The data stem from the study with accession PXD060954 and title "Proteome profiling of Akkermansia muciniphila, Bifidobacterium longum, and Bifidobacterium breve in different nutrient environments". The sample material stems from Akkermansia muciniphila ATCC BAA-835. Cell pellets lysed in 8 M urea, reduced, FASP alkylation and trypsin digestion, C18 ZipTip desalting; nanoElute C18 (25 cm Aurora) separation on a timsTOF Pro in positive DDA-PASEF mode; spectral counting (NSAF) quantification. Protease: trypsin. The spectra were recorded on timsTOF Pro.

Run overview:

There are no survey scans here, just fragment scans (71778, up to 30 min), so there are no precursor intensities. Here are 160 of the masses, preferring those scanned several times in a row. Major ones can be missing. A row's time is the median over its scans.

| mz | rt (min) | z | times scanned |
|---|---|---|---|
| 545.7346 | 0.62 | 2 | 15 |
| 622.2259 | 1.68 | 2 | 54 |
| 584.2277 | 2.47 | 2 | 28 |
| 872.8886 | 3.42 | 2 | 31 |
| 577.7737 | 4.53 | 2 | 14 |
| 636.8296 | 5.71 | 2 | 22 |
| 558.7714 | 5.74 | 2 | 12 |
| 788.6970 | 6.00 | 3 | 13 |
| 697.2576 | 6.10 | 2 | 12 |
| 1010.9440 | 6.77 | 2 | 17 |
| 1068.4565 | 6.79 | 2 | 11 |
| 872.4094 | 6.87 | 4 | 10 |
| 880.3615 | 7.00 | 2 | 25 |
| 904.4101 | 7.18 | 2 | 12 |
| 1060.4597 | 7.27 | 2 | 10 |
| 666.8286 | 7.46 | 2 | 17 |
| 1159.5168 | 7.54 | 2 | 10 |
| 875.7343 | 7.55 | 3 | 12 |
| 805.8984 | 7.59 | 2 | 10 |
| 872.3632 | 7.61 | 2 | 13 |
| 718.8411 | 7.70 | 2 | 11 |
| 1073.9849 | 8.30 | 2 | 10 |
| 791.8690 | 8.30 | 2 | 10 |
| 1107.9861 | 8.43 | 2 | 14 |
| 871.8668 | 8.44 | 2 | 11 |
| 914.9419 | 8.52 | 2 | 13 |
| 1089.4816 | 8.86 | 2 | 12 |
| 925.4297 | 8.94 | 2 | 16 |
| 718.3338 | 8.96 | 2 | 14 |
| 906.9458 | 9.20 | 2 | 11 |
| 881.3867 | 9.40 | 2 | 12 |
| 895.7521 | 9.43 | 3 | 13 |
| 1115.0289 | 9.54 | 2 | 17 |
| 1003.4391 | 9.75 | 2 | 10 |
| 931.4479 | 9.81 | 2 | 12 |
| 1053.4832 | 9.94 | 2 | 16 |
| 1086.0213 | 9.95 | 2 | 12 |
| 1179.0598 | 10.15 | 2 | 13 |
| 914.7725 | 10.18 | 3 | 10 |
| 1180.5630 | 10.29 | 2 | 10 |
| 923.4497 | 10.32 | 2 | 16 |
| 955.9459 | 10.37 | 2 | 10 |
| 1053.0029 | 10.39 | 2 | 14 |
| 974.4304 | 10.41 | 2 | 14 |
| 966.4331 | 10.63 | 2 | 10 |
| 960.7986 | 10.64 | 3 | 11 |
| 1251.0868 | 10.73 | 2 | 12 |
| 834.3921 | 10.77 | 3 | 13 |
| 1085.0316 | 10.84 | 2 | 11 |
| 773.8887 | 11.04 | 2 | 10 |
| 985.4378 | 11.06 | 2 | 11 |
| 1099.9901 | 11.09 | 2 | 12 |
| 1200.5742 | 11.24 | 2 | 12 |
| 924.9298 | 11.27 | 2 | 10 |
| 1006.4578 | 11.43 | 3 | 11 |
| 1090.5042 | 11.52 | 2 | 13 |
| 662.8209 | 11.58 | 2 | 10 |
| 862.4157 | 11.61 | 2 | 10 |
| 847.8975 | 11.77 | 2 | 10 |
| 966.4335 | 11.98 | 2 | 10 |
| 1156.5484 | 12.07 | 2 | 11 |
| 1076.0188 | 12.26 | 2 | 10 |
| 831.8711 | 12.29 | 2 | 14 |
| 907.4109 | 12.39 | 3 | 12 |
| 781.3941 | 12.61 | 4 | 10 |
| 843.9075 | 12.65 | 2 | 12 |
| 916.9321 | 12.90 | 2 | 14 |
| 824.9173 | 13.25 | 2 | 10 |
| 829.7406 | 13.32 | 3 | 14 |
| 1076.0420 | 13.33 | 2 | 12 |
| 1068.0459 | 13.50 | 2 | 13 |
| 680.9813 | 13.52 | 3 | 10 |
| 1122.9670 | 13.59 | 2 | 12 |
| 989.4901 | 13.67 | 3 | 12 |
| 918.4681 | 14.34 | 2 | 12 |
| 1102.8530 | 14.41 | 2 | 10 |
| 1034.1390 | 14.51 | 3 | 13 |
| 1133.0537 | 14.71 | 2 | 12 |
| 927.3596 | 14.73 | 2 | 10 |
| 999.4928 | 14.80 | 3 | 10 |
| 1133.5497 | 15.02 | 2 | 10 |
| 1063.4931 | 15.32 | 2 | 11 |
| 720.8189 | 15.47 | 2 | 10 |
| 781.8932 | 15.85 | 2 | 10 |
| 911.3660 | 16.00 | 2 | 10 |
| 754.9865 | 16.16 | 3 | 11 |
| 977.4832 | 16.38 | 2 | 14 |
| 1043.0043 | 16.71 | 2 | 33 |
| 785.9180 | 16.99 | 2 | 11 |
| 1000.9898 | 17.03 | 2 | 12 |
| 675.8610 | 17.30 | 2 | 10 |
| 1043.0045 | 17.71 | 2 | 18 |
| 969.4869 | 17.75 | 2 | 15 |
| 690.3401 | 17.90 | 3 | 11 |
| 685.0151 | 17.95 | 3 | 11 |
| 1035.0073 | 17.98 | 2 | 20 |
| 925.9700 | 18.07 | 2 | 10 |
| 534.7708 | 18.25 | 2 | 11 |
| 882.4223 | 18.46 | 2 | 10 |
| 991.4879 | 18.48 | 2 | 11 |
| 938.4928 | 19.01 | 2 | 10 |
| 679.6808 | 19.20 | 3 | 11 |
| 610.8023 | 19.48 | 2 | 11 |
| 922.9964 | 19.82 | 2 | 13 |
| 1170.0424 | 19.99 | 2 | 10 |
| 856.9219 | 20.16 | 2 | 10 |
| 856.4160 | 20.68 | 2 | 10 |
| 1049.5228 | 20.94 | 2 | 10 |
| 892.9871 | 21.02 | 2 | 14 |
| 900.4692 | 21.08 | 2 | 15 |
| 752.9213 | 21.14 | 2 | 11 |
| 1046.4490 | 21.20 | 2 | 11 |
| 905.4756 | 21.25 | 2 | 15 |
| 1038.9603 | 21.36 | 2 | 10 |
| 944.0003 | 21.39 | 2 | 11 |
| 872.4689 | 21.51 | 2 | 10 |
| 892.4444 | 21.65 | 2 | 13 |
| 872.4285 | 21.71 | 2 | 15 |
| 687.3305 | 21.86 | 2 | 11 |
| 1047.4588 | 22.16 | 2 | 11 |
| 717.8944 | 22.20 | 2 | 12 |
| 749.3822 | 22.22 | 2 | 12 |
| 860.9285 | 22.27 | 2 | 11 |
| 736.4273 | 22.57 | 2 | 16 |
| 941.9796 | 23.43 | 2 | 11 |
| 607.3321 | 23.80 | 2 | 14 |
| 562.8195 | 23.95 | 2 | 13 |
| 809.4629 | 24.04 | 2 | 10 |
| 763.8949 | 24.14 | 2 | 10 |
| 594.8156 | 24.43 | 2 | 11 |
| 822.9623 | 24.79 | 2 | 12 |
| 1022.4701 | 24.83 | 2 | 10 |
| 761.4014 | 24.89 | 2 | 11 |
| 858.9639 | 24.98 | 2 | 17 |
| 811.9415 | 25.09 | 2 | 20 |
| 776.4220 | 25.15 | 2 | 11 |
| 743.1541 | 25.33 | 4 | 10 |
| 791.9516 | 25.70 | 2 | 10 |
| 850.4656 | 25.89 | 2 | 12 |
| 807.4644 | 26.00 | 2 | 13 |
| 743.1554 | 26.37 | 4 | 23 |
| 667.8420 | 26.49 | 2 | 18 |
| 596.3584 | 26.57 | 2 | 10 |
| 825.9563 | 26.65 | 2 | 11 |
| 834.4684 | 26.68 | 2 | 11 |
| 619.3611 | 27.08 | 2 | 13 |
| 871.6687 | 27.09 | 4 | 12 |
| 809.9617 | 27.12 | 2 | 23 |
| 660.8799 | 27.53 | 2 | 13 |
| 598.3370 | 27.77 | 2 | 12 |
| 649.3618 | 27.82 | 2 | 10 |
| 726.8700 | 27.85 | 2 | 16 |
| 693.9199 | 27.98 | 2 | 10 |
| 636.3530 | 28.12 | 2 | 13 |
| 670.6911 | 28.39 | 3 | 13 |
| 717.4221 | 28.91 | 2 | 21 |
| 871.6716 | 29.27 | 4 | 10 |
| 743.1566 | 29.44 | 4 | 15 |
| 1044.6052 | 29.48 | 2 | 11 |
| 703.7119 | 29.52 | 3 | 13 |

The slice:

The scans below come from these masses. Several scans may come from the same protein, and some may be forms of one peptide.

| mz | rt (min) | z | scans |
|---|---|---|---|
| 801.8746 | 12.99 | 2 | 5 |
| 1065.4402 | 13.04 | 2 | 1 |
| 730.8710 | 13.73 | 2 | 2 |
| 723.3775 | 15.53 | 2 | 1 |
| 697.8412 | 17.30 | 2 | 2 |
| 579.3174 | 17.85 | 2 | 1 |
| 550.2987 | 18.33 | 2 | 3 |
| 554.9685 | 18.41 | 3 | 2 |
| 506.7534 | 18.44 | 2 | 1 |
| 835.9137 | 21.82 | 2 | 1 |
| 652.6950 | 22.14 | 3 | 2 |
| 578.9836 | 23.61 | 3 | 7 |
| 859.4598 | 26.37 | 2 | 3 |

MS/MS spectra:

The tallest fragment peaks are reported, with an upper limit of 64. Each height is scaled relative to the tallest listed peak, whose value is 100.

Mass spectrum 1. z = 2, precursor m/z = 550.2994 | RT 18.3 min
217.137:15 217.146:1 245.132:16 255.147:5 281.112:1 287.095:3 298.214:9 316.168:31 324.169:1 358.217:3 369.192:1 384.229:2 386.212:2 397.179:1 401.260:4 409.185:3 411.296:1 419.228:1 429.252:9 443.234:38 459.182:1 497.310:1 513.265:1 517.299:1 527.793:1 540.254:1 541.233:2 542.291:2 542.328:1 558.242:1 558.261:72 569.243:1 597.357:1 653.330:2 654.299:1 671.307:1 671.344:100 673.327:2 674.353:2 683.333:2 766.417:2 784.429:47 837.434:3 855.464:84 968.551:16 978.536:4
Suggested sequence: no confident match

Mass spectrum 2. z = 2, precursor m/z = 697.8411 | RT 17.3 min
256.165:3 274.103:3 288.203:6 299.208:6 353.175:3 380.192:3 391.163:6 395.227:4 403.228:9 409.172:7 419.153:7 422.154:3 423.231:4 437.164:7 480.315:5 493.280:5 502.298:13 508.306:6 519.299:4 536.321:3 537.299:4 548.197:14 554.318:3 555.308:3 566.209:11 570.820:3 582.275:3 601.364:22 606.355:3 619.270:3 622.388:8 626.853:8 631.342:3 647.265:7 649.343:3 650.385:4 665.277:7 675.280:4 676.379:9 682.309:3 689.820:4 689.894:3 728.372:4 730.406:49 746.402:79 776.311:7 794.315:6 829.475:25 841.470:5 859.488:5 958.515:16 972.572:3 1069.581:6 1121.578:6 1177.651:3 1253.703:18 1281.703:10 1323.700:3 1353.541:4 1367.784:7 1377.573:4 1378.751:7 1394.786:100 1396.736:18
Suggested sequence: ESGYEVEVVDLR, 0.99
Peak assignments:
256.165 3 unassigned
274.103 3 b3
288.203 6 y2
299.208 6 unassigned
353.175 3 unassigned
380.192 3 unassigned
391.163 6 unassigned
395.227 4 unassigned
403.228 9 y3
409.172 7 a4
419.153 7 b4-H2O
422.154 3 unassigned
423.231 4 unassigned
437.164 7 b4
480.315 5 unassigned
493.280 5 unassigned
502.298 13 y4
508.306 6 unassigned
519.299 4 unassigned
536.321 3 unassigned
537.299 4 unassigned
548.197 14 b5-H2O
554.318 3 unassigned
555.308 3 unassigned
566.209 11 b5
570.820 3 unassigned
582.275 3 unassigned
601.364 22 y5
606.355 3 unassigned
619.270 3 unassigned
622.388 8 unassigned
626.853 8 unassigned
631.342 3 unassigned
647.265 7 b6-H2O
649.343 3 unassigned
650.385 4 unassigned
665.277 7 b6
675.280 4 unassigned
676.379 9 unassigned
682.309 3 unassigned
689.820 4 unassigned
689.894 3 unassigned
728.372 4 unassigned
730.406 49 y6
746.402 79 unassigned
776.311 7 b7-H2O
794.315 6 b7
829.475 25 y7
841.470 5 unassigned
859.488 5 unassigned
958.515 16 y8
972.572 3 unassigned
1069.581 6 unassigned
1121.578 6 y9
1177.651 3 unassigned
1253.703 18 unassigned
1281.703 10 unassigned
1323.700 3 unassigned
1353.541 4 unassigned
1367.784 7 unassigned
1377.573 4 unassigned
1378.751 7 unassigned
1394.786 100 unassigned
1396.736 18 unassigned

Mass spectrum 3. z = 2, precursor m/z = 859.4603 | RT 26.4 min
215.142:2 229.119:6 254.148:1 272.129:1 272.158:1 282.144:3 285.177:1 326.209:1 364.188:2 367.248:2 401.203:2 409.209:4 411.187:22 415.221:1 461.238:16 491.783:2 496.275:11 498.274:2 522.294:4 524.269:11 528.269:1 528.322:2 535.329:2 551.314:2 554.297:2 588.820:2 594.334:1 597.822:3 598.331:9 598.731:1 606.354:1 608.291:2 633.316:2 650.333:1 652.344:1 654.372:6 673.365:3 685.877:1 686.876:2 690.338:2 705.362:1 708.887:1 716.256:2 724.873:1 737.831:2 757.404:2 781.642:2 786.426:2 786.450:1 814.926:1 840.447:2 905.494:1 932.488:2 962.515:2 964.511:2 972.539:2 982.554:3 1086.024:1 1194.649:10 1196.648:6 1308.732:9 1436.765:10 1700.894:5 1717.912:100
Suggested sequence: (-17.03)-QAVEIPDPVIFLEHK, 0.90
Peak assignments:
215.142 2 unassigned
229.119 6 unassigned
254.148 1 a3
272.129 1 unassigned
272.158 1 unassigned
282.144 3 b3
285.177 1 unassigned
326.209 1 unassigned
364.188 2 unassigned
367.248 2 unassigned
401.203 2 unassigned
409.209 4 internal-PDPV
411.187 22 b4
415.221 1 unassigned
461.238 16 unassigned
491.783 2 y8(2+)
496.275 11 a5
498.274 2 unassigned
522.294 4 internal-PDPVI
524.269 11 b5
528.269 1 unassigned
528.322 2 unassigned
535.329 2 unassigned
551.314 2 unassigned
554.297 2 unassigned
588.820 2 y10-H2O(2+)
594.334 1 unassigned
597.822 3 y10(2+)
598.331 9 unassigned
598.731 1 unassigned
606.354 1 unassigned
608.291 2 unassigned
633.316 2 unassigned
650.333 1 unassigned
652.344 1 unassigned
654.372 6 y11(2+)
673.365 3 y5
685.877 1 unassigned
686.876 2 unassigned
690.338 2 unassigned
705.362 1 unassigned
708.887 1 unassigned
716.256 2 unassigned
724.873 1 unassigned
737.831 2 unassigned
757.404 2 unassigned
781.642 2 unassigned
786.426 2 unassigned
786.450 1 y6
814.926 1 unassigned
840.447 2 unassigned
905.494 1 unassigned
932.488 2 b9
962.515 2 unassigned
964.511 2 unassigned
972.539 2 unassigned
982.554 3 y8
1086.024 1 unassigned
1194.649 10 y10
1196.648 6 unassigned
1308.732 9 unassigned
1436.765 10 y12
1700.894 5 unassigned
1717.912 100 parent

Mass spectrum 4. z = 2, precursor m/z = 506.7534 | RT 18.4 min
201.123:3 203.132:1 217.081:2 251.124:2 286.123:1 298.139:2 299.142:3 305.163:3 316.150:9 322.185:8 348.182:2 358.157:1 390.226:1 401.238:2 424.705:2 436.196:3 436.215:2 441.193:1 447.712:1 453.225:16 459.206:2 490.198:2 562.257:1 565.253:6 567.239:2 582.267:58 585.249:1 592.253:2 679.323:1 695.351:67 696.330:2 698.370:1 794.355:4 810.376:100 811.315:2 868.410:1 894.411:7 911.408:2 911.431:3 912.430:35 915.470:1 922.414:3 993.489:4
Suggested sequence: unknown

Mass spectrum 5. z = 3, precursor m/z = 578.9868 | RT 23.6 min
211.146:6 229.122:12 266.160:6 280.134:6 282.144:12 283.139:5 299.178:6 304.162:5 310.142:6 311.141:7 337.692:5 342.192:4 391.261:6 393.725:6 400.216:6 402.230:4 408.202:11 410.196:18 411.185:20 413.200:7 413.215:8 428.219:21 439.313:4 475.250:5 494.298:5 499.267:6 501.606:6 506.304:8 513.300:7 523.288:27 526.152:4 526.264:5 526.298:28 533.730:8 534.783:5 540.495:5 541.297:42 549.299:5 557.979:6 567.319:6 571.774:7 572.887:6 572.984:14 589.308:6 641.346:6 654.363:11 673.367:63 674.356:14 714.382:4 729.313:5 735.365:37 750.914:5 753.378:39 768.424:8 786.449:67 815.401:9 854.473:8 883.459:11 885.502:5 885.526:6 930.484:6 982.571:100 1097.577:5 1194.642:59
Compared with scan 3, this peptide measures about 17.03 Da heavier. The peaks in common include that scan's y5, y6, y8, y10 and y11(2+). Moved by the same mass: scan 3's b4 to 428.219, b5 to 541.297.
Suggested sequence: QAVEIPDPVIFLEHK, 0.99
Peak assignments:
211.146 6 internal-IP
229.122 12 unassigned
266.160 6 y2-H2O
280.134 6 unassigned
282.144 12 b3-NH3
283.139 5 unassigned
299.178 6 unassigned
304.162 5 unassigned
310.142 6 unassigned
311.141 7 unassigned
337.692 5 unassigned
342.192 4 unassigned
391.261 6 unassigned
393.725 6 y6(2+)
400.216 6 a4
402.230 4 unassigned
408.202 11 unassigned
410.196 18 b4-H2O
411.185 20 b4-NH3
413.200 7 unassigned
413.215 8 y3
428.219 21 b4
439.313 4 unassigned
475.250 5 unassigned
494.298 5 unassigned
499.267 6 unassigned
501.606 6 unassigned
506.304 8 unassigned
513.300 7 a5
523.288 27 b5-H2O
526.152 4 unassigned
526.264 5 unassigned
526.298 28 y4
533.730 8 unassigned
534.783 5 unassigned
540.495 5 unassigned
541.297 42 b5
549.299 5 y9(2+)
557.979 6 unassigned
567.319 6 unassigned
571.774 7 unassigned
572.887 6 unassigned
572.984 14 parent-H2O(3+)
589.308 6 y10-NH3(2+)
641.346 6 unassigned
654.363 11 y11(2+)
673.367 63 y5
674.356 14 unassigned
714.382 4 unassigned
729.313 5 unassigned
735.365 37 b7-H2O
750.914 5 unassigned
753.378 39 b7
768.424 8 y13(2+)
786.449 67 y6
815.401 9 unassigned
854.473 8 unassigned
883.459 11 unassigned
885.502 5 unassigned
885.526 6 y7
930.484 6 unassigned
982.571 100 y8
1097.577 5 unassigned
1194.642 59 y10

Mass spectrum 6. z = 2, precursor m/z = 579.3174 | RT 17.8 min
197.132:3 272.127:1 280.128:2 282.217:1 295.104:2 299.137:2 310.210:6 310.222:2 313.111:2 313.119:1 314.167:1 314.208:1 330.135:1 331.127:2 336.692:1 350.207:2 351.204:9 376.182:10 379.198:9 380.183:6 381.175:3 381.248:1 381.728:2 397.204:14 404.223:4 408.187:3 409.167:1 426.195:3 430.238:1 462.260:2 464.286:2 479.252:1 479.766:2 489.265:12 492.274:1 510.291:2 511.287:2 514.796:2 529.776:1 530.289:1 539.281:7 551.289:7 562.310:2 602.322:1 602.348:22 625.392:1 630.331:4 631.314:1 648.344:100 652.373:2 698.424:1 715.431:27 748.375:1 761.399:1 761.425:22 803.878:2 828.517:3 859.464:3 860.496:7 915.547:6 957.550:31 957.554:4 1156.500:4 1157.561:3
Suggested sequence: EAPVIPFGTAR, 0.99
Peak assignments:
197.132 3 unassigned
272.127 1 unassigned
280.128 2 b3-H2O
282.217 1 unassigned
295.104 2 unassigned
299.137 2 unassigned
310.210 6 internal-PVI
310.222 2 unassigned
313.111 2 unassigned
313.119 1 unassigned
314.167 1 unassigned
314.208 1 unassigned
330.135 1 unassigned
331.127 2 unassigned
336.692 1 unassigned
350.207 2 unassigned
351.204 9 unassigned
376.182 10 unassigned
379.198 9 b4-H2O
380.183 6 unassigned
381.175 3 unassigned
381.248 1 internal-APVI
381.728 2 unassigned
397.204 14 b4
404.223 4 y4
408.187 3 unassigned
409.167 1 unassigned
426.195 3 unassigned
430.238 1 unassigned
462.260 2 unassigned
464.286 2 unassigned
479.252 1 unassigned
479.766 2 unassigned
489.265 12 unassigned
492.274 1 unassigned
510.291 2 b5
511.287 2 unassigned
514.796 2 y10(2+)
529.776 1 unassigned
530.289 1 unassigned
539.281 7 unassigned
551.289 7 y5
562.310 2 unassigned
602.322 1 unassigned
602.348 22 unassigned
625.392 1 unassigned
630.331 4 y6-H2O
631.314 1 y6-NH3
648.344 100 y6
652.373 2 unassigned
698.424 1 unassigned
715.431 27 unassigned
748.375 1 unassigned
761.399 1 unassigned
761.425 22 y7
803.878 2 unassigned
828.517 3 unassigned
859.464 3 unassigned
860.496 7 y8
915.547 6 unassigned
957.550 31 y9
957.554 4 unassigned
1156.500 4 unassigned
1157.561 3 unassigned
Likely interfering peptide: ENSILLIGGDK, charge 2, m/z 579.82; its peaks: y4 376.182, y5 489.265, y6 602.348, y7 715.431, y8 828.517, y9 915.547

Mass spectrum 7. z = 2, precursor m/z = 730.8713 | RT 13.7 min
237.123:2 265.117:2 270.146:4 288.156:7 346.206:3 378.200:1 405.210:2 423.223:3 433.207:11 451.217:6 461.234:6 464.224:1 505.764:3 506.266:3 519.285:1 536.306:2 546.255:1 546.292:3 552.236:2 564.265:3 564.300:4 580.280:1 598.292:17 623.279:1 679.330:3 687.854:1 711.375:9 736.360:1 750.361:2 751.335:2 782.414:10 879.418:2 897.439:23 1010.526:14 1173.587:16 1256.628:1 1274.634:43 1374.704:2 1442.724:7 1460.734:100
Suggested sequence: SVTYIDAIHDAQK, 0.99
Peak assignments:
237.123 2 internal-TY-CO
265.117 2 internal-TY
270.146 4 b3-H2O
288.156 7 b3
346.206 3 y3
378.200 1 internal-TYI
405.210 2 unassigned
423.223 3 a4
433.207 11 b4-H2O
451.217 6 b4
461.234 6 y4
464.224 1 unassigned
505.764 3 y9(2+)
506.266 3 y9(2+) isotope
519.285 1 unassigned
536.306 2 a5
546.255 1 unassigned
546.292 3 b5-H2O
552.236 2 unassigned
564.265 3 unassigned
564.300 4 b5
580.280 1 y5-H2O
598.292 17 y5
623.279 1 unassigned
679.330 3 b6
687.854 1 unassigned
711.375 9 y6
736.360 1 unassigned
750.361 2 b7
751.335 2 unassigned
782.414 10 y7
879.418 2 unassigned
897.439 23 y8
1010.526 14 y9
1173.587 16 y10
1256.628 1 y11-H2O
1274.634 43 y11
1374.704 2 unassigned
1442.724 7 unassigned
1460.734 100 parent

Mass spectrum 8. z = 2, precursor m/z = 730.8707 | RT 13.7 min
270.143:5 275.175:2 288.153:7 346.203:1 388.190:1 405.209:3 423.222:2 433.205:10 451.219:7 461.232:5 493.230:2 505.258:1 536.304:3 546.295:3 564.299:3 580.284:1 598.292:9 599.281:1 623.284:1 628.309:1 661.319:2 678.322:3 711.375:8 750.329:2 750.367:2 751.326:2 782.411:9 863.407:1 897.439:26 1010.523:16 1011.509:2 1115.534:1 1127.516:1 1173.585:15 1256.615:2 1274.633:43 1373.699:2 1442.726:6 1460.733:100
Same precursor as scan 7 and at about the same time. The peaks in common include that scan's y4, y5, y6, y7, y8, y9, y10 and y11.
Suggested sequence: SVTYIDAIHDAQK, 0.99
Peak assignments:
270.143 5 b3-H2O
275.175 2 unassigned
288.153 7 b3
346.203 1 y3
388.190 1 unassigned
405.209 3 unassigned
423.222 2 a4
433.205 10 b4-H2O
451.219 7 b4
461.232 5 y4
493.230 2 internal-TYID
505.258 1 unassigned
536.304 3 a5
546.295 3 b5-H2O
564.299 3 b5
580.284 1 y5-H2O
598.292 9 y5
599.281 1 unassigned
623.284 1 unassigned
628.309 1 unassigned
661.319 2 b6-H2O
678.322 3 unassigned
711.375 8 y6
750.329 2 unassigned
750.367 2 b7
751.326 2 unassigned
782.411 9 y7
863.407 1 unassigned
897.439 26 y8
1010.523 16 y9
1011.509 2 unassigned
1115.534 1 b10
1127.516 1 unassigned
1173.585 15 y10
1256.615 2 y11-H2O
1274.633 43 y11
1373.699 2 y12
1442.726 6 unassigned
1460.733 100 parent

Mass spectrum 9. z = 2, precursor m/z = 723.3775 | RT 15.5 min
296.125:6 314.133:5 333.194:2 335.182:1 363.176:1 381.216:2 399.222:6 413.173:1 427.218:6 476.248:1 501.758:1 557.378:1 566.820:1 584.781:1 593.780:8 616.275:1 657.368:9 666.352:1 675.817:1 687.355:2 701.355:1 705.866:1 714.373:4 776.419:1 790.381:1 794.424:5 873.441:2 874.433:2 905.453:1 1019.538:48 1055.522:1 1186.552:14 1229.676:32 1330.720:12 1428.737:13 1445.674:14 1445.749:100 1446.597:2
Suggested sequence: DTPIPQHPNLWK, 0.99
Peak assignments:
296.125 6 b3-H2O
314.133 5 b3
333.194 2 y2
335.182 1 unassigned
363.176 1 internal-PQH
381.216 2 unassigned
399.222 6 a4
413.173 1 unassigned
427.218 6 b4
476.248 1 unassigned
501.758 1 y8-NH3(2+)
557.378 1 unassigned
566.820 1 y9(2+)
584.781 1 unassigned
593.780 8 unassigned
616.275 1 unassigned
657.368 9 y5
666.352 1 unassigned
675.817 1 unassigned
687.355 2 internal-PQHPNL
701.355 1 unassigned
705.866 1 unassigned
714.373 4 parent-H2O(2+)
776.419 1 unassigned
790.381 1 unassigned
794.424 5 y6
873.441 2 unassigned
874.433 2 unassigned
905.453 1 y7-NH3
1019.538 48 y8
1055.522 1 unassigned
1186.552 14 unassigned
1229.676 32 y10
1330.720 12 y11
1428.737 13 unassigned
1445.674 14 unassigned
1445.749 100 parent
1446.597 2 unassigned

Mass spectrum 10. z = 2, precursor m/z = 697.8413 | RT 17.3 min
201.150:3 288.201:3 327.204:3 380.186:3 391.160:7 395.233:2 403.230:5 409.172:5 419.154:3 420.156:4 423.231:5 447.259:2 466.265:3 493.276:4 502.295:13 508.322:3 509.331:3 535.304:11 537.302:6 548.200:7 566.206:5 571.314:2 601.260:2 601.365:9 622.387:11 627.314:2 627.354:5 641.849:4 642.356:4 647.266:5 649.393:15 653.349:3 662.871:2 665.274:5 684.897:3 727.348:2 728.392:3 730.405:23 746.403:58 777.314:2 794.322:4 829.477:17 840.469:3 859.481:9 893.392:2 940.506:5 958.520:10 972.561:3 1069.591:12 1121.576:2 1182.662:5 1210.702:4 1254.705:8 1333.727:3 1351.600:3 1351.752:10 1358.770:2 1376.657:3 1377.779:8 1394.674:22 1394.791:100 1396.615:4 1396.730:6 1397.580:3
Same precursor as scan 2 and at about the same time. Shared peaks include that scan's y2, y3, y4, y5, y6, y7, y8 and y9.
Suggested sequence: ESGYEVEVVDLR, 0.99
Peak assignments:
201.150 3 unassigned
288.201 3 y2
327.204 3 unassigned
380.186 3 unassigned
391.160 7 unassigned
395.233 2 unassigned
403.230 5 y3
409.172 5 unassigned
419.154 3 b4-H2O
420.156 4 unassigned
423.231 5 unassigned
447.259 2 unassigned
466.265 3 unassigned
493.276 4 unassigned
502.295 13 y4
508.322 3 unassigned
509.331 3 unassigned
535.304 11 unassigned
537.302 6 unassigned
548.200 7 b5-H2O
566.206 5 b5
571.314 2 unassigned
601.260 2 unassigned
601.365 9 y5
622.387 11 unassigned
627.314 2 unassigned
627.354 5 unassigned
641.849 4 unassigned
642.356 4 unassigned
647.266 5 b6-H2O
649.393 15 unassigned
653.349 3 unassigned
662.871 2 unassigned
665.274 5 b6
684.897 3 unassigned
727.348 2 unassigned
728.392 3 unassigned
730.405 23 y6
746.403 58 unassigned
777.314 2 unassigned
794.322 4 b7
829.477 17 y7
840.469 3 unassigned
859.481 9 unassigned
893.392 2 b8
940.506 5 y8-H2O
958.520 10 y8
972.561 3 unassigned
1069.591 12 unassigned
1121.576 2 y9
1182.662 5 unassigned
1210.702 4 unassigned
1254.705 8 unassigned
1333.727 3 unassigned
1351.600 3 unassigned
1351.752 10 unassigned
1358.770 2 unassigned
1376.657 3 unassigned
1377.779 8 unassigned
1394.674 22 parent
1394.791 100 unassigned
1396.615 4 unassigned
1396.730 6 unassigned
1397.580 3 unassigned

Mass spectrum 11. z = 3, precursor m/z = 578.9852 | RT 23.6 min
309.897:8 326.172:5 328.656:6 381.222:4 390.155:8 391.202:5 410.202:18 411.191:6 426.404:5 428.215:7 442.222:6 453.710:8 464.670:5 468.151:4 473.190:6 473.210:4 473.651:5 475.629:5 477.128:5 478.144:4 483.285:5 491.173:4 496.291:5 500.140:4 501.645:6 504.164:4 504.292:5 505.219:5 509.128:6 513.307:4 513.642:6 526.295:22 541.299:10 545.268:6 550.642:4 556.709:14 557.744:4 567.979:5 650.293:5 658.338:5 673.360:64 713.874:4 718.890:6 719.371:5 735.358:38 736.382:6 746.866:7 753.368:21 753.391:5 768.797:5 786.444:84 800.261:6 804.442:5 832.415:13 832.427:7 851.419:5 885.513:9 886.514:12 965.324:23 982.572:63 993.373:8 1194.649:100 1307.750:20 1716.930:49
Same precursor as scan 5 and at about the same time. The peaks in common include scan 5's b5, b7, y4, y5, y6, y7, y8 and y10.
Suggested sequence: QAVEIPDPVIFLEHK, 0.99
Peak assignments:
309.897 8 unassigned
326.172 5 internal-IPD
328.656 6 unassigned
381.222 4 unassigned
390.155 8 unassigned
391.202 5 unassigned
410.202 18 b4-H2O
411.191 6 b4-NH3
426.404 5 unassigned
428.215 7 b4
442.222 6 unassigned
453.710 8 unassigned
464.670 5 unassigned
468.151 4 unassigned
473.190 6 unassigned
473.210 4 unassigned
473.651 5 unassigned
475.629 5 unassigned
477.128 5 unassigned
478.144 4 unassigned
483.285 5 y8-NH3(2+)
491.173 4 unassigned
496.291 5 unassigned
500.140 4 unassigned
501.645 6 unassigned
504.164 4 unassigned
504.292 5 unassigned
505.219 5 unassigned
509.128 6 unassigned
513.307 4 unassigned
513.642 6 unassigned
526.295 22 y4
541.299 10 b5
545.268 6 unassigned
550.642 4 unassigned
556.709 14 unassigned
557.744 4 unassigned
567.979 5 unassigned
650.293 5 unassigned
658.338 5 unassigned
673.360 64 y5
713.874 4 unassigned
718.890 6 y12(2+)
719.371 5 unassigned
735.358 38 b7-H2O
736.382 6 unassigned
746.866 7 unassigned
753.368 21 b7
753.391 5 unassigned
768.797 5 unassigned
786.444 84 y6
800.261 6 unassigned
804.442 5 unassigned
832.415 13 b8-H2O
832.427 7 unassigned
851.419 5 unassigned
885.513 9 y7
886.514 12 unassigned
965.324 23 unassigned
982.572 63 y8
993.373 8 unassigned
1194.649 100 y10
1307.750 20 y11
1716.930 49 unassigned

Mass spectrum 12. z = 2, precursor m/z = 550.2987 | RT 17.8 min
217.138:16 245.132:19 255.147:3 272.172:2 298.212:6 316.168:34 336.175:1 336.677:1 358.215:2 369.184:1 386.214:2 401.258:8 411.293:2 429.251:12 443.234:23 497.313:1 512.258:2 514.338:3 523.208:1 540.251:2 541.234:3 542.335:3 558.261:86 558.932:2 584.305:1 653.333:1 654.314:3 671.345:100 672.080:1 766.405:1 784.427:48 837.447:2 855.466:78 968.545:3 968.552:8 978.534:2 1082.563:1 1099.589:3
Suggested sequence: no confident match
Part of the spectrum fits: MLALLNGNPR, charge 2, m/z 549.81; its peaks: b2 245.132, y2 272.172, b3 316.168, y3 386.214, b4 429.251, y4 443.234, b5 542.335

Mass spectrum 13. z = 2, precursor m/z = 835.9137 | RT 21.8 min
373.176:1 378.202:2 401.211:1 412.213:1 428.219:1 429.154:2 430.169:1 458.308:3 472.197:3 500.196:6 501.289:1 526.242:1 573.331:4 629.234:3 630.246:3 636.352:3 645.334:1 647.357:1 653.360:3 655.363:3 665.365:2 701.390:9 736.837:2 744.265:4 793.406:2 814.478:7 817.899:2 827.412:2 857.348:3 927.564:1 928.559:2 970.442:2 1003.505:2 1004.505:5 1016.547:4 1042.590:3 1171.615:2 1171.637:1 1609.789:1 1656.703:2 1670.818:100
Suggested sequence: SPEDAEDILQDALVR, 0.99
Peak assignments:
373.176 1 unassigned
378.202 2 unassigned
401.211 1 unassigned
412.213 1 unassigned
428.219 1 unassigned
429.154 2 b4
430.169 1 unassigned
458.308 3 y4
472.197 3 unassigned
500.196 6 b5
501.289 1 unassigned
526.242 1 unassigned
573.331 4 y5
629.234 3 b6
630.246 3 unassigned
636.352 3 unassigned
645.334 1 unassigned
647.357 1 unassigned
653.360 3 unassigned
655.363 3 unassigned
665.365 2 unassigned
701.390 9 y6
736.837 2 unassigned
744.265 4 b7
793.406 2 unassigned
814.478 7 y7
817.899 2 unassigned
827.412 2 parent-NH3(2+)
857.348 3 b8
927.564 1 y8
928.559 2 unassigned
970.442 2 b9
1003.505 2 unassigned
1004.505 5 unassigned
1016.547 4 unassigned
1042.590 3 y9
1171.615 2 unassigned
1171.637 1 y10
1609.789 1 unassigned
1656.703 2 unassigned
1670.818 100 parent

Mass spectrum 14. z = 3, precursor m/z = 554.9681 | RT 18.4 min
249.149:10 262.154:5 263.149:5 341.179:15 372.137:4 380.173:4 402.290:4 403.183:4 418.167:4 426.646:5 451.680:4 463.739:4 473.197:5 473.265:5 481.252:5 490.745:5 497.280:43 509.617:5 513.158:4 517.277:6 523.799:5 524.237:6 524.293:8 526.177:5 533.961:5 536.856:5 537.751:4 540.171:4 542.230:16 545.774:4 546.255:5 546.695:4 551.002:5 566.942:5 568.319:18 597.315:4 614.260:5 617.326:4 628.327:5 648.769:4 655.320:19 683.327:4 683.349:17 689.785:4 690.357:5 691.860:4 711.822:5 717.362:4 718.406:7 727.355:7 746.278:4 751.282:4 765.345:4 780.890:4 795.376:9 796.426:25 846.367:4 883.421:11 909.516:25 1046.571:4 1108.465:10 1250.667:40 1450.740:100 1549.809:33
Suggested sequence: IVAEGFHLLDAPPQR, 0.99
Peak assignments:
249.149 10 y4(2+)
262.154 5 unassigned
263.149 5 unassigned
341.179 15 unassigned
372.137 4 unassigned
380.173 4 unassigned
402.290 4 unassigned
403.183 4 unassigned
418.167 4 unassigned
426.646 5 unassigned
451.680 4 unassigned
463.739 4 unassigned
473.197 5 unassigned
473.265 5 unassigned
481.252 5 unassigned
490.745 5 unassigned
497.280 43 y4
509.617 5 unassigned
513.158 4 unassigned
517.277 6 y14(3+)
523.799 5 y9(2+)
524.237 6 unassigned
524.293 8 unassigned
526.177 5 unassigned
533.961 5 unassigned
536.856 5 unassigned
537.751 4 unassigned
540.171 4 unassigned
542.230 16 unassigned
545.774 4 unassigned
546.255 5 unassigned
546.695 4 unassigned
551.002 5 unassigned
566.942 5 unassigned
568.319 18 y5
597.315 4 y10(2+)
614.260 5 unassigned
617.326 4 b6
628.327 5 unassigned
648.769 4 unassigned
655.320 19 unassigned
683.327 4 unassigned
683.349 17 y6
689.785 4 unassigned
690.357 5 y12(2+)
691.860 4 unassigned
711.822 5 unassigned
717.362 4 y13-NH3(2+)
718.406 7 unassigned
727.355 7 unassigned
746.278 4 unassigned
751.282 4 unassigned
765.345 4 unassigned
780.890 4 unassigned
795.376 9 unassigned
796.426 25 y7
846.367 4 unassigned
883.421 11 unassigned
909.516 25 y8
1046.571 4 y9
1108.465 10 unassigned
1250.667 40 y11
1450.740 100 y13
1549.809 33 y14

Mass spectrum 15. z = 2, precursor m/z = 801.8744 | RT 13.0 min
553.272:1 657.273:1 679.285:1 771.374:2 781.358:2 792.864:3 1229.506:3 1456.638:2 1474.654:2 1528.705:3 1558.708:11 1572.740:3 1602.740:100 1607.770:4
Suggested sequence: no peptide assigned

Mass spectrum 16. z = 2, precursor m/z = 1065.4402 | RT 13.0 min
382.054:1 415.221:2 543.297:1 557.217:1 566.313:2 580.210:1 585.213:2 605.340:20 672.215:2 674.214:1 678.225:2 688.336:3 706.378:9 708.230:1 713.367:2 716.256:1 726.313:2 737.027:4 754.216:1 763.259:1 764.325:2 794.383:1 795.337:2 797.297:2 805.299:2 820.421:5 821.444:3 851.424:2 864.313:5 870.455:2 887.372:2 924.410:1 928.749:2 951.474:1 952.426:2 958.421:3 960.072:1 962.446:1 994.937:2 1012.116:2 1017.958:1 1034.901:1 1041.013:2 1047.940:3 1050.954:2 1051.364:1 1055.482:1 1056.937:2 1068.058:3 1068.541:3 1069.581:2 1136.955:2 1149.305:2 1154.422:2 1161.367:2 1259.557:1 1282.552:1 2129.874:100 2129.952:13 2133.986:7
Suggested sequence: ADEGTEC(+57.02)TDAEMNTPAYVR, 0.90
Peak assignments:
382.054 1 unassigned
415.221 2 unassigned
543.297 1 unassigned
557.217 1 unassigned
566.313 2 unassigned
580.210 1 unassigned
585.213 2 b6-H2O
605.340 20 y5
672.215 2 unassigned
674.214 1 unassigned
678.225 2 unassigned
688.336 3 unassigned
706.378 9 y6
708.230 1 unassigned
713.367 2 unassigned
716.256 1 unassigned
726.313 2 unassigned
737.027 4 unassigned
754.216 1 unassigned
763.259 1 b7
764.325 2 y13(2+)
794.383 1 unassigned
795.337 2 unassigned
797.297 2 unassigned
805.299 2 unassigned
820.421 5 y7
821.444 3 unassigned
851.424 2 unassigned
864.313 5 b8
870.455 2 unassigned
887.372 2 unassigned
924.410 1 unassigned
928.749 2 unassigned
951.474 1 y8
952.426 2 unassigned
958.421 3 unassigned
960.072 1 unassigned
962.446 1 unassigned
994.937 2 unassigned
1012.116 2 unassigned
1017.958 1 unassigned
1034.901 1 unassigned
1041.013 2 unassigned
1047.940 3 unassigned
1050.954 2 unassigned
1051.364 1 unassigned
1055.482 1 unassigned
1056.937 2 parent-NH3(2+)
1068.058 3 unassigned
1068.541 3 unassigned
1069.581 2 unassigned
1136.955 2 unassigned
1149.305 2 unassigned
1154.422 2 unassigned
1161.367 2 unassigned
1259.557 1 unassigned
1282.552 1 unassigned
2129.874 100 parent
2129.952 13 unassigned
2133.986 7 unassigned

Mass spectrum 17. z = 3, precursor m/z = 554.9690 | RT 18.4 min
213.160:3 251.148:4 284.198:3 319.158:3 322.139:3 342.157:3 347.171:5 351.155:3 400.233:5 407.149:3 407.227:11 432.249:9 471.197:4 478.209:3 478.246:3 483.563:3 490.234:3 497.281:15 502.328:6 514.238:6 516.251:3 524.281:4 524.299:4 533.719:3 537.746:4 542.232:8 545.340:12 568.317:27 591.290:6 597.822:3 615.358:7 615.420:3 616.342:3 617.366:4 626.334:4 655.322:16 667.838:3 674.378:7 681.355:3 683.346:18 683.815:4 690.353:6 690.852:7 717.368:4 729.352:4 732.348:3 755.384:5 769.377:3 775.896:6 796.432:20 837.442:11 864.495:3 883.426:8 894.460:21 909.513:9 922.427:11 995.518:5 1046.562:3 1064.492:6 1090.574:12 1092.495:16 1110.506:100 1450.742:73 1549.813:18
Same precursor as scan 14 and at about the same time. Recurring here: that scan's y5, y6, y7, y8, y9, y12(2+), y13 and y14.
Suggested sequence: IVAEGFHLLDAPPQR, 0.99
Peak assignments:
213.160 3 b2
251.148 4 unassigned
284.198 3 b3
319.158 3 unassigned
322.139 3 unassigned
342.157 3 internal-GFH
347.171 5 unassigned
351.155 3 unassigned
400.233 5 y3
407.149 3 unassigned
407.227 11 unassigned
432.249 9 unassigned
471.197 4 internal-EGFH
478.209 3 unassigned
478.246 3 unassigned
483.563 3 unassigned
490.234 3 unassigned
497.281 15 y4
502.328 6 unassigned
514.238 6 unassigned
516.251 3 unassigned
524.281 4 unassigned
524.299 4 unassigned
533.719 3 unassigned
537.746 4 unassigned
542.232 8 unassigned
545.340 12 unassigned
568.317 27 y5
591.290 6 unassigned
597.822 3 unassigned
615.358 7 unassigned
615.420 3 unassigned
616.342 3 unassigned
617.366 4 unassigned
626.334 4 unassigned
655.322 16 unassigned
667.838 3 unassigned
674.378 7 unassigned
681.355 3 y12-H2O(2+)
683.346 18 y6
683.815 4 unassigned
690.353 6 y12(2+)
690.852 7 y12(2+) isotope
717.368 4 y13-NH3(2+)
729.352 4 unassigned
732.348 3 unassigned
755.384 5 unassigned
769.377 3 unassigned
775.896 6 unassigned
796.432 20 y7
837.442 11 unassigned
864.495 3 unassigned
883.426 8 unassigned
894.460 21 unassigned
909.513 9 y8
922.427 11 unassigned
995.518 5 unassigned
1046.562 3 y9
1064.492 6 unassigned
1090.574 12 unassigned
1092.495 16 unassigned
1110.506 100 unassigned
1450.742 73 y13
1549.813 18 y14

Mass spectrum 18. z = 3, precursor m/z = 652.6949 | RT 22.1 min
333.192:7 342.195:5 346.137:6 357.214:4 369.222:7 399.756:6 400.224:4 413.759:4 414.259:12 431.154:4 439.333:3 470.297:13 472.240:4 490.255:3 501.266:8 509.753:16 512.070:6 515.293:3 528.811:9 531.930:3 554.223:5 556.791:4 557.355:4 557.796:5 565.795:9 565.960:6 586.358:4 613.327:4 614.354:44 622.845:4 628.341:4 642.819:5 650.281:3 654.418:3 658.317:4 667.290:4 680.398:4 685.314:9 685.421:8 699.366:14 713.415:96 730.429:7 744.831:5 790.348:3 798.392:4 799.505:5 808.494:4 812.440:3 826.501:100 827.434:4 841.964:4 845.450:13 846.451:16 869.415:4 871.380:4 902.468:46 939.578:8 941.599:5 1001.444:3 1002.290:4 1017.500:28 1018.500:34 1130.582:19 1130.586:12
Suggested sequence: no peptide assigned
Part of the spectrum fits: KAETAIVLLDGNGNIIWK, charge 3, m/z 652.37; its peaks: y2 333.192, b5 501.266, b6 614.354, b7 713.415, y6 730.429, b8 826.501

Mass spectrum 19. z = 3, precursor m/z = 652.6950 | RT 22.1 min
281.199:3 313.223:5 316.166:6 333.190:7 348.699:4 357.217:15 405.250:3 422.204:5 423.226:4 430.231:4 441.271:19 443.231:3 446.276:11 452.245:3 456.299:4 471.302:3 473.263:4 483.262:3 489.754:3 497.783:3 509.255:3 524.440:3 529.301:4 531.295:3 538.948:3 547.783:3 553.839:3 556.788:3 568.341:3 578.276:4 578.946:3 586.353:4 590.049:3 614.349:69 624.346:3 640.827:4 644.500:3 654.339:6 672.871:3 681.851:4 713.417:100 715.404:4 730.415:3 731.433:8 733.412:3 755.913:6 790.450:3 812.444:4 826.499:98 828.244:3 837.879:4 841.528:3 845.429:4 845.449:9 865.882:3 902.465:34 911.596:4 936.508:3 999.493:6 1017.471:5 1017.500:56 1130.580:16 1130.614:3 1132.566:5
Suggested sequence: no reliable match
Part of the spectrum fits: KAETAIVLLDGNGNIIWK, charge 3, m/z 652.37; its peaks: y2 333.190, b4 430.231, y3 446.276, b6 614.349, b7 713.417, b8 826.499

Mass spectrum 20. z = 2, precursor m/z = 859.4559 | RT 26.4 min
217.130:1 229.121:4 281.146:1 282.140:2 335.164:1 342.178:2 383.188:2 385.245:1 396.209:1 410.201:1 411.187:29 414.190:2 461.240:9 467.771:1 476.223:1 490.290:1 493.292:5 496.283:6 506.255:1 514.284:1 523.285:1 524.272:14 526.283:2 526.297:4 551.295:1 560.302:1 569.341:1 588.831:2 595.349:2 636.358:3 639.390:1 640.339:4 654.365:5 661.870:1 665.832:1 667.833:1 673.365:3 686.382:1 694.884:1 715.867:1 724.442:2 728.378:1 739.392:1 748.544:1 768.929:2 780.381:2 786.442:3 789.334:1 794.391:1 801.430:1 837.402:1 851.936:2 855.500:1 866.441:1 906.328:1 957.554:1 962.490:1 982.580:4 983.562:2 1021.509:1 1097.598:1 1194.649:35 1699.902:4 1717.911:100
The same precursor as scan 3 and at about the same time. Shared peaks include scan 3's b3, b4, b5, y5, y6, y10 and y11(2+).
Suggested sequence: (-17.03)-QAVEIPDPVIFLEHK, 0.99
Peak assignments:
217.130 1 unassigned
229.121 4 unassigned
281.146 1 unassigned
282.140 2 b3
335.164 1 unassigned
342.178 2 unassigned
383.188 2 unassigned
385.245 1 unassigned
396.209 1 unassigned
410.201 1 unassigned
411.187 29 b4
414.190 2 unassigned
461.240 9 unassigned
467.771 1 unassigned
476.223 1 unassigned
490.290 1 unassigned
493.292 5 unassigned
496.283 6 unassigned
506.255 1 b5-H2O
514.284 1 unassigned
523.285 1 unassigned
524.272 14 b5
526.283 2 unassigned
526.297 4 y4
551.295 1 unassigned
560.302 1 unassigned
569.341 1 unassigned
588.831 2 y10-H2O(2+)
595.349 2 unassigned
636.358 3 unassigned
639.390 1 unassigned
640.339 4 unassigned
654.365 5 y11(2+)
661.870 1 unassigned
665.832 1 unassigned
667.833 1 unassigned
673.365 3 y5
686.382 1 unassigned
694.884 1 unassigned
715.867 1 unassigned
724.442 2 unassigned
728.378 1 unassigned
739.392 1 unassigned
748.544 1 unassigned
768.929 2 unassigned
780.381 2 unassigned
786.442 3 y6
789.334 1 unassigned
794.391 1 unassigned
801.430 1 unassigned
837.402 1 unassigned
851.936 2 unassigned
855.500 1 unassigned
866.441 1 unassigned
906.328 1 unassigned
957.554 1 unassigned
962.490 1 unassigned
982.580 4 y8
983.562 2 unassigned
1021.509 1 unassigned
1097.598 1 y9
1194.649 35 y10
1699.902 4 unassigned
1717.911 100 parent

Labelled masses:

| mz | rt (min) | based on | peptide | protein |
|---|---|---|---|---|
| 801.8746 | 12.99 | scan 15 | unlabelled | - |
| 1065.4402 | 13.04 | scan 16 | ADEGTEC(+57.02)TDAEMNTPAYVR | RNA polymerase, sigma-24 subunit, ECF subfamily (B2UN48) |
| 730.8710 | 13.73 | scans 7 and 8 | SVTYIDAIHDAQK | Transketolase central region (B2UQI4) |
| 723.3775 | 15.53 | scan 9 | DTPIPQHPNLWK | Transketolase central region (B2UQI4) |
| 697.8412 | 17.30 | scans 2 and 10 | ESGYEVEVVDLR | Transketolase central region (B2UQI4) |
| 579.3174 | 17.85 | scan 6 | EAPVIPFGTAR | Transketolase central region (B2UQI4) |
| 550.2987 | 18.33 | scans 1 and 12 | unlabelled | - |
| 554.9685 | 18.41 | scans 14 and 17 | IVAEGFHLLDAPPQR | Transketolase central region (B2UQI4) |
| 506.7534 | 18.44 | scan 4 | unlabelled | - |
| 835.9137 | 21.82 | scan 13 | SPEDAEDILQDALVR | RNA polymerase, sigma-24 subunit, ECF subfamily (B2UN48) |
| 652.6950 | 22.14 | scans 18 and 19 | unlabelled | - |
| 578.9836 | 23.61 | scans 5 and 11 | QAVEIPDPVIFLEHK | Transketolase central region (B2UQI4) |
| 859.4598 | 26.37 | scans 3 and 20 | (-17.03)-QAVEIPDPVIFLEHK | Transketolase central region (B2UQI4) |

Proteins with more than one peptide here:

- Scans 2, 3, 5, 6, 7, 8, 9, 10, 11, 14, 17 and 20: 6 peptides of Transketolase central region (Amuc_0886, B2UQI4). These scans cover residues 2-14, 156-170, 184-194, 224-235, 275-289 and 294-305 of its 324 residues.
- Scans 13 and 16: 2 peptides of RNA polymerase, sigma-24 subunit, ECF subfamily (Amuc_1842, B2UN48). These scans cover residues 2-20 and 55-69 of its 204 residues.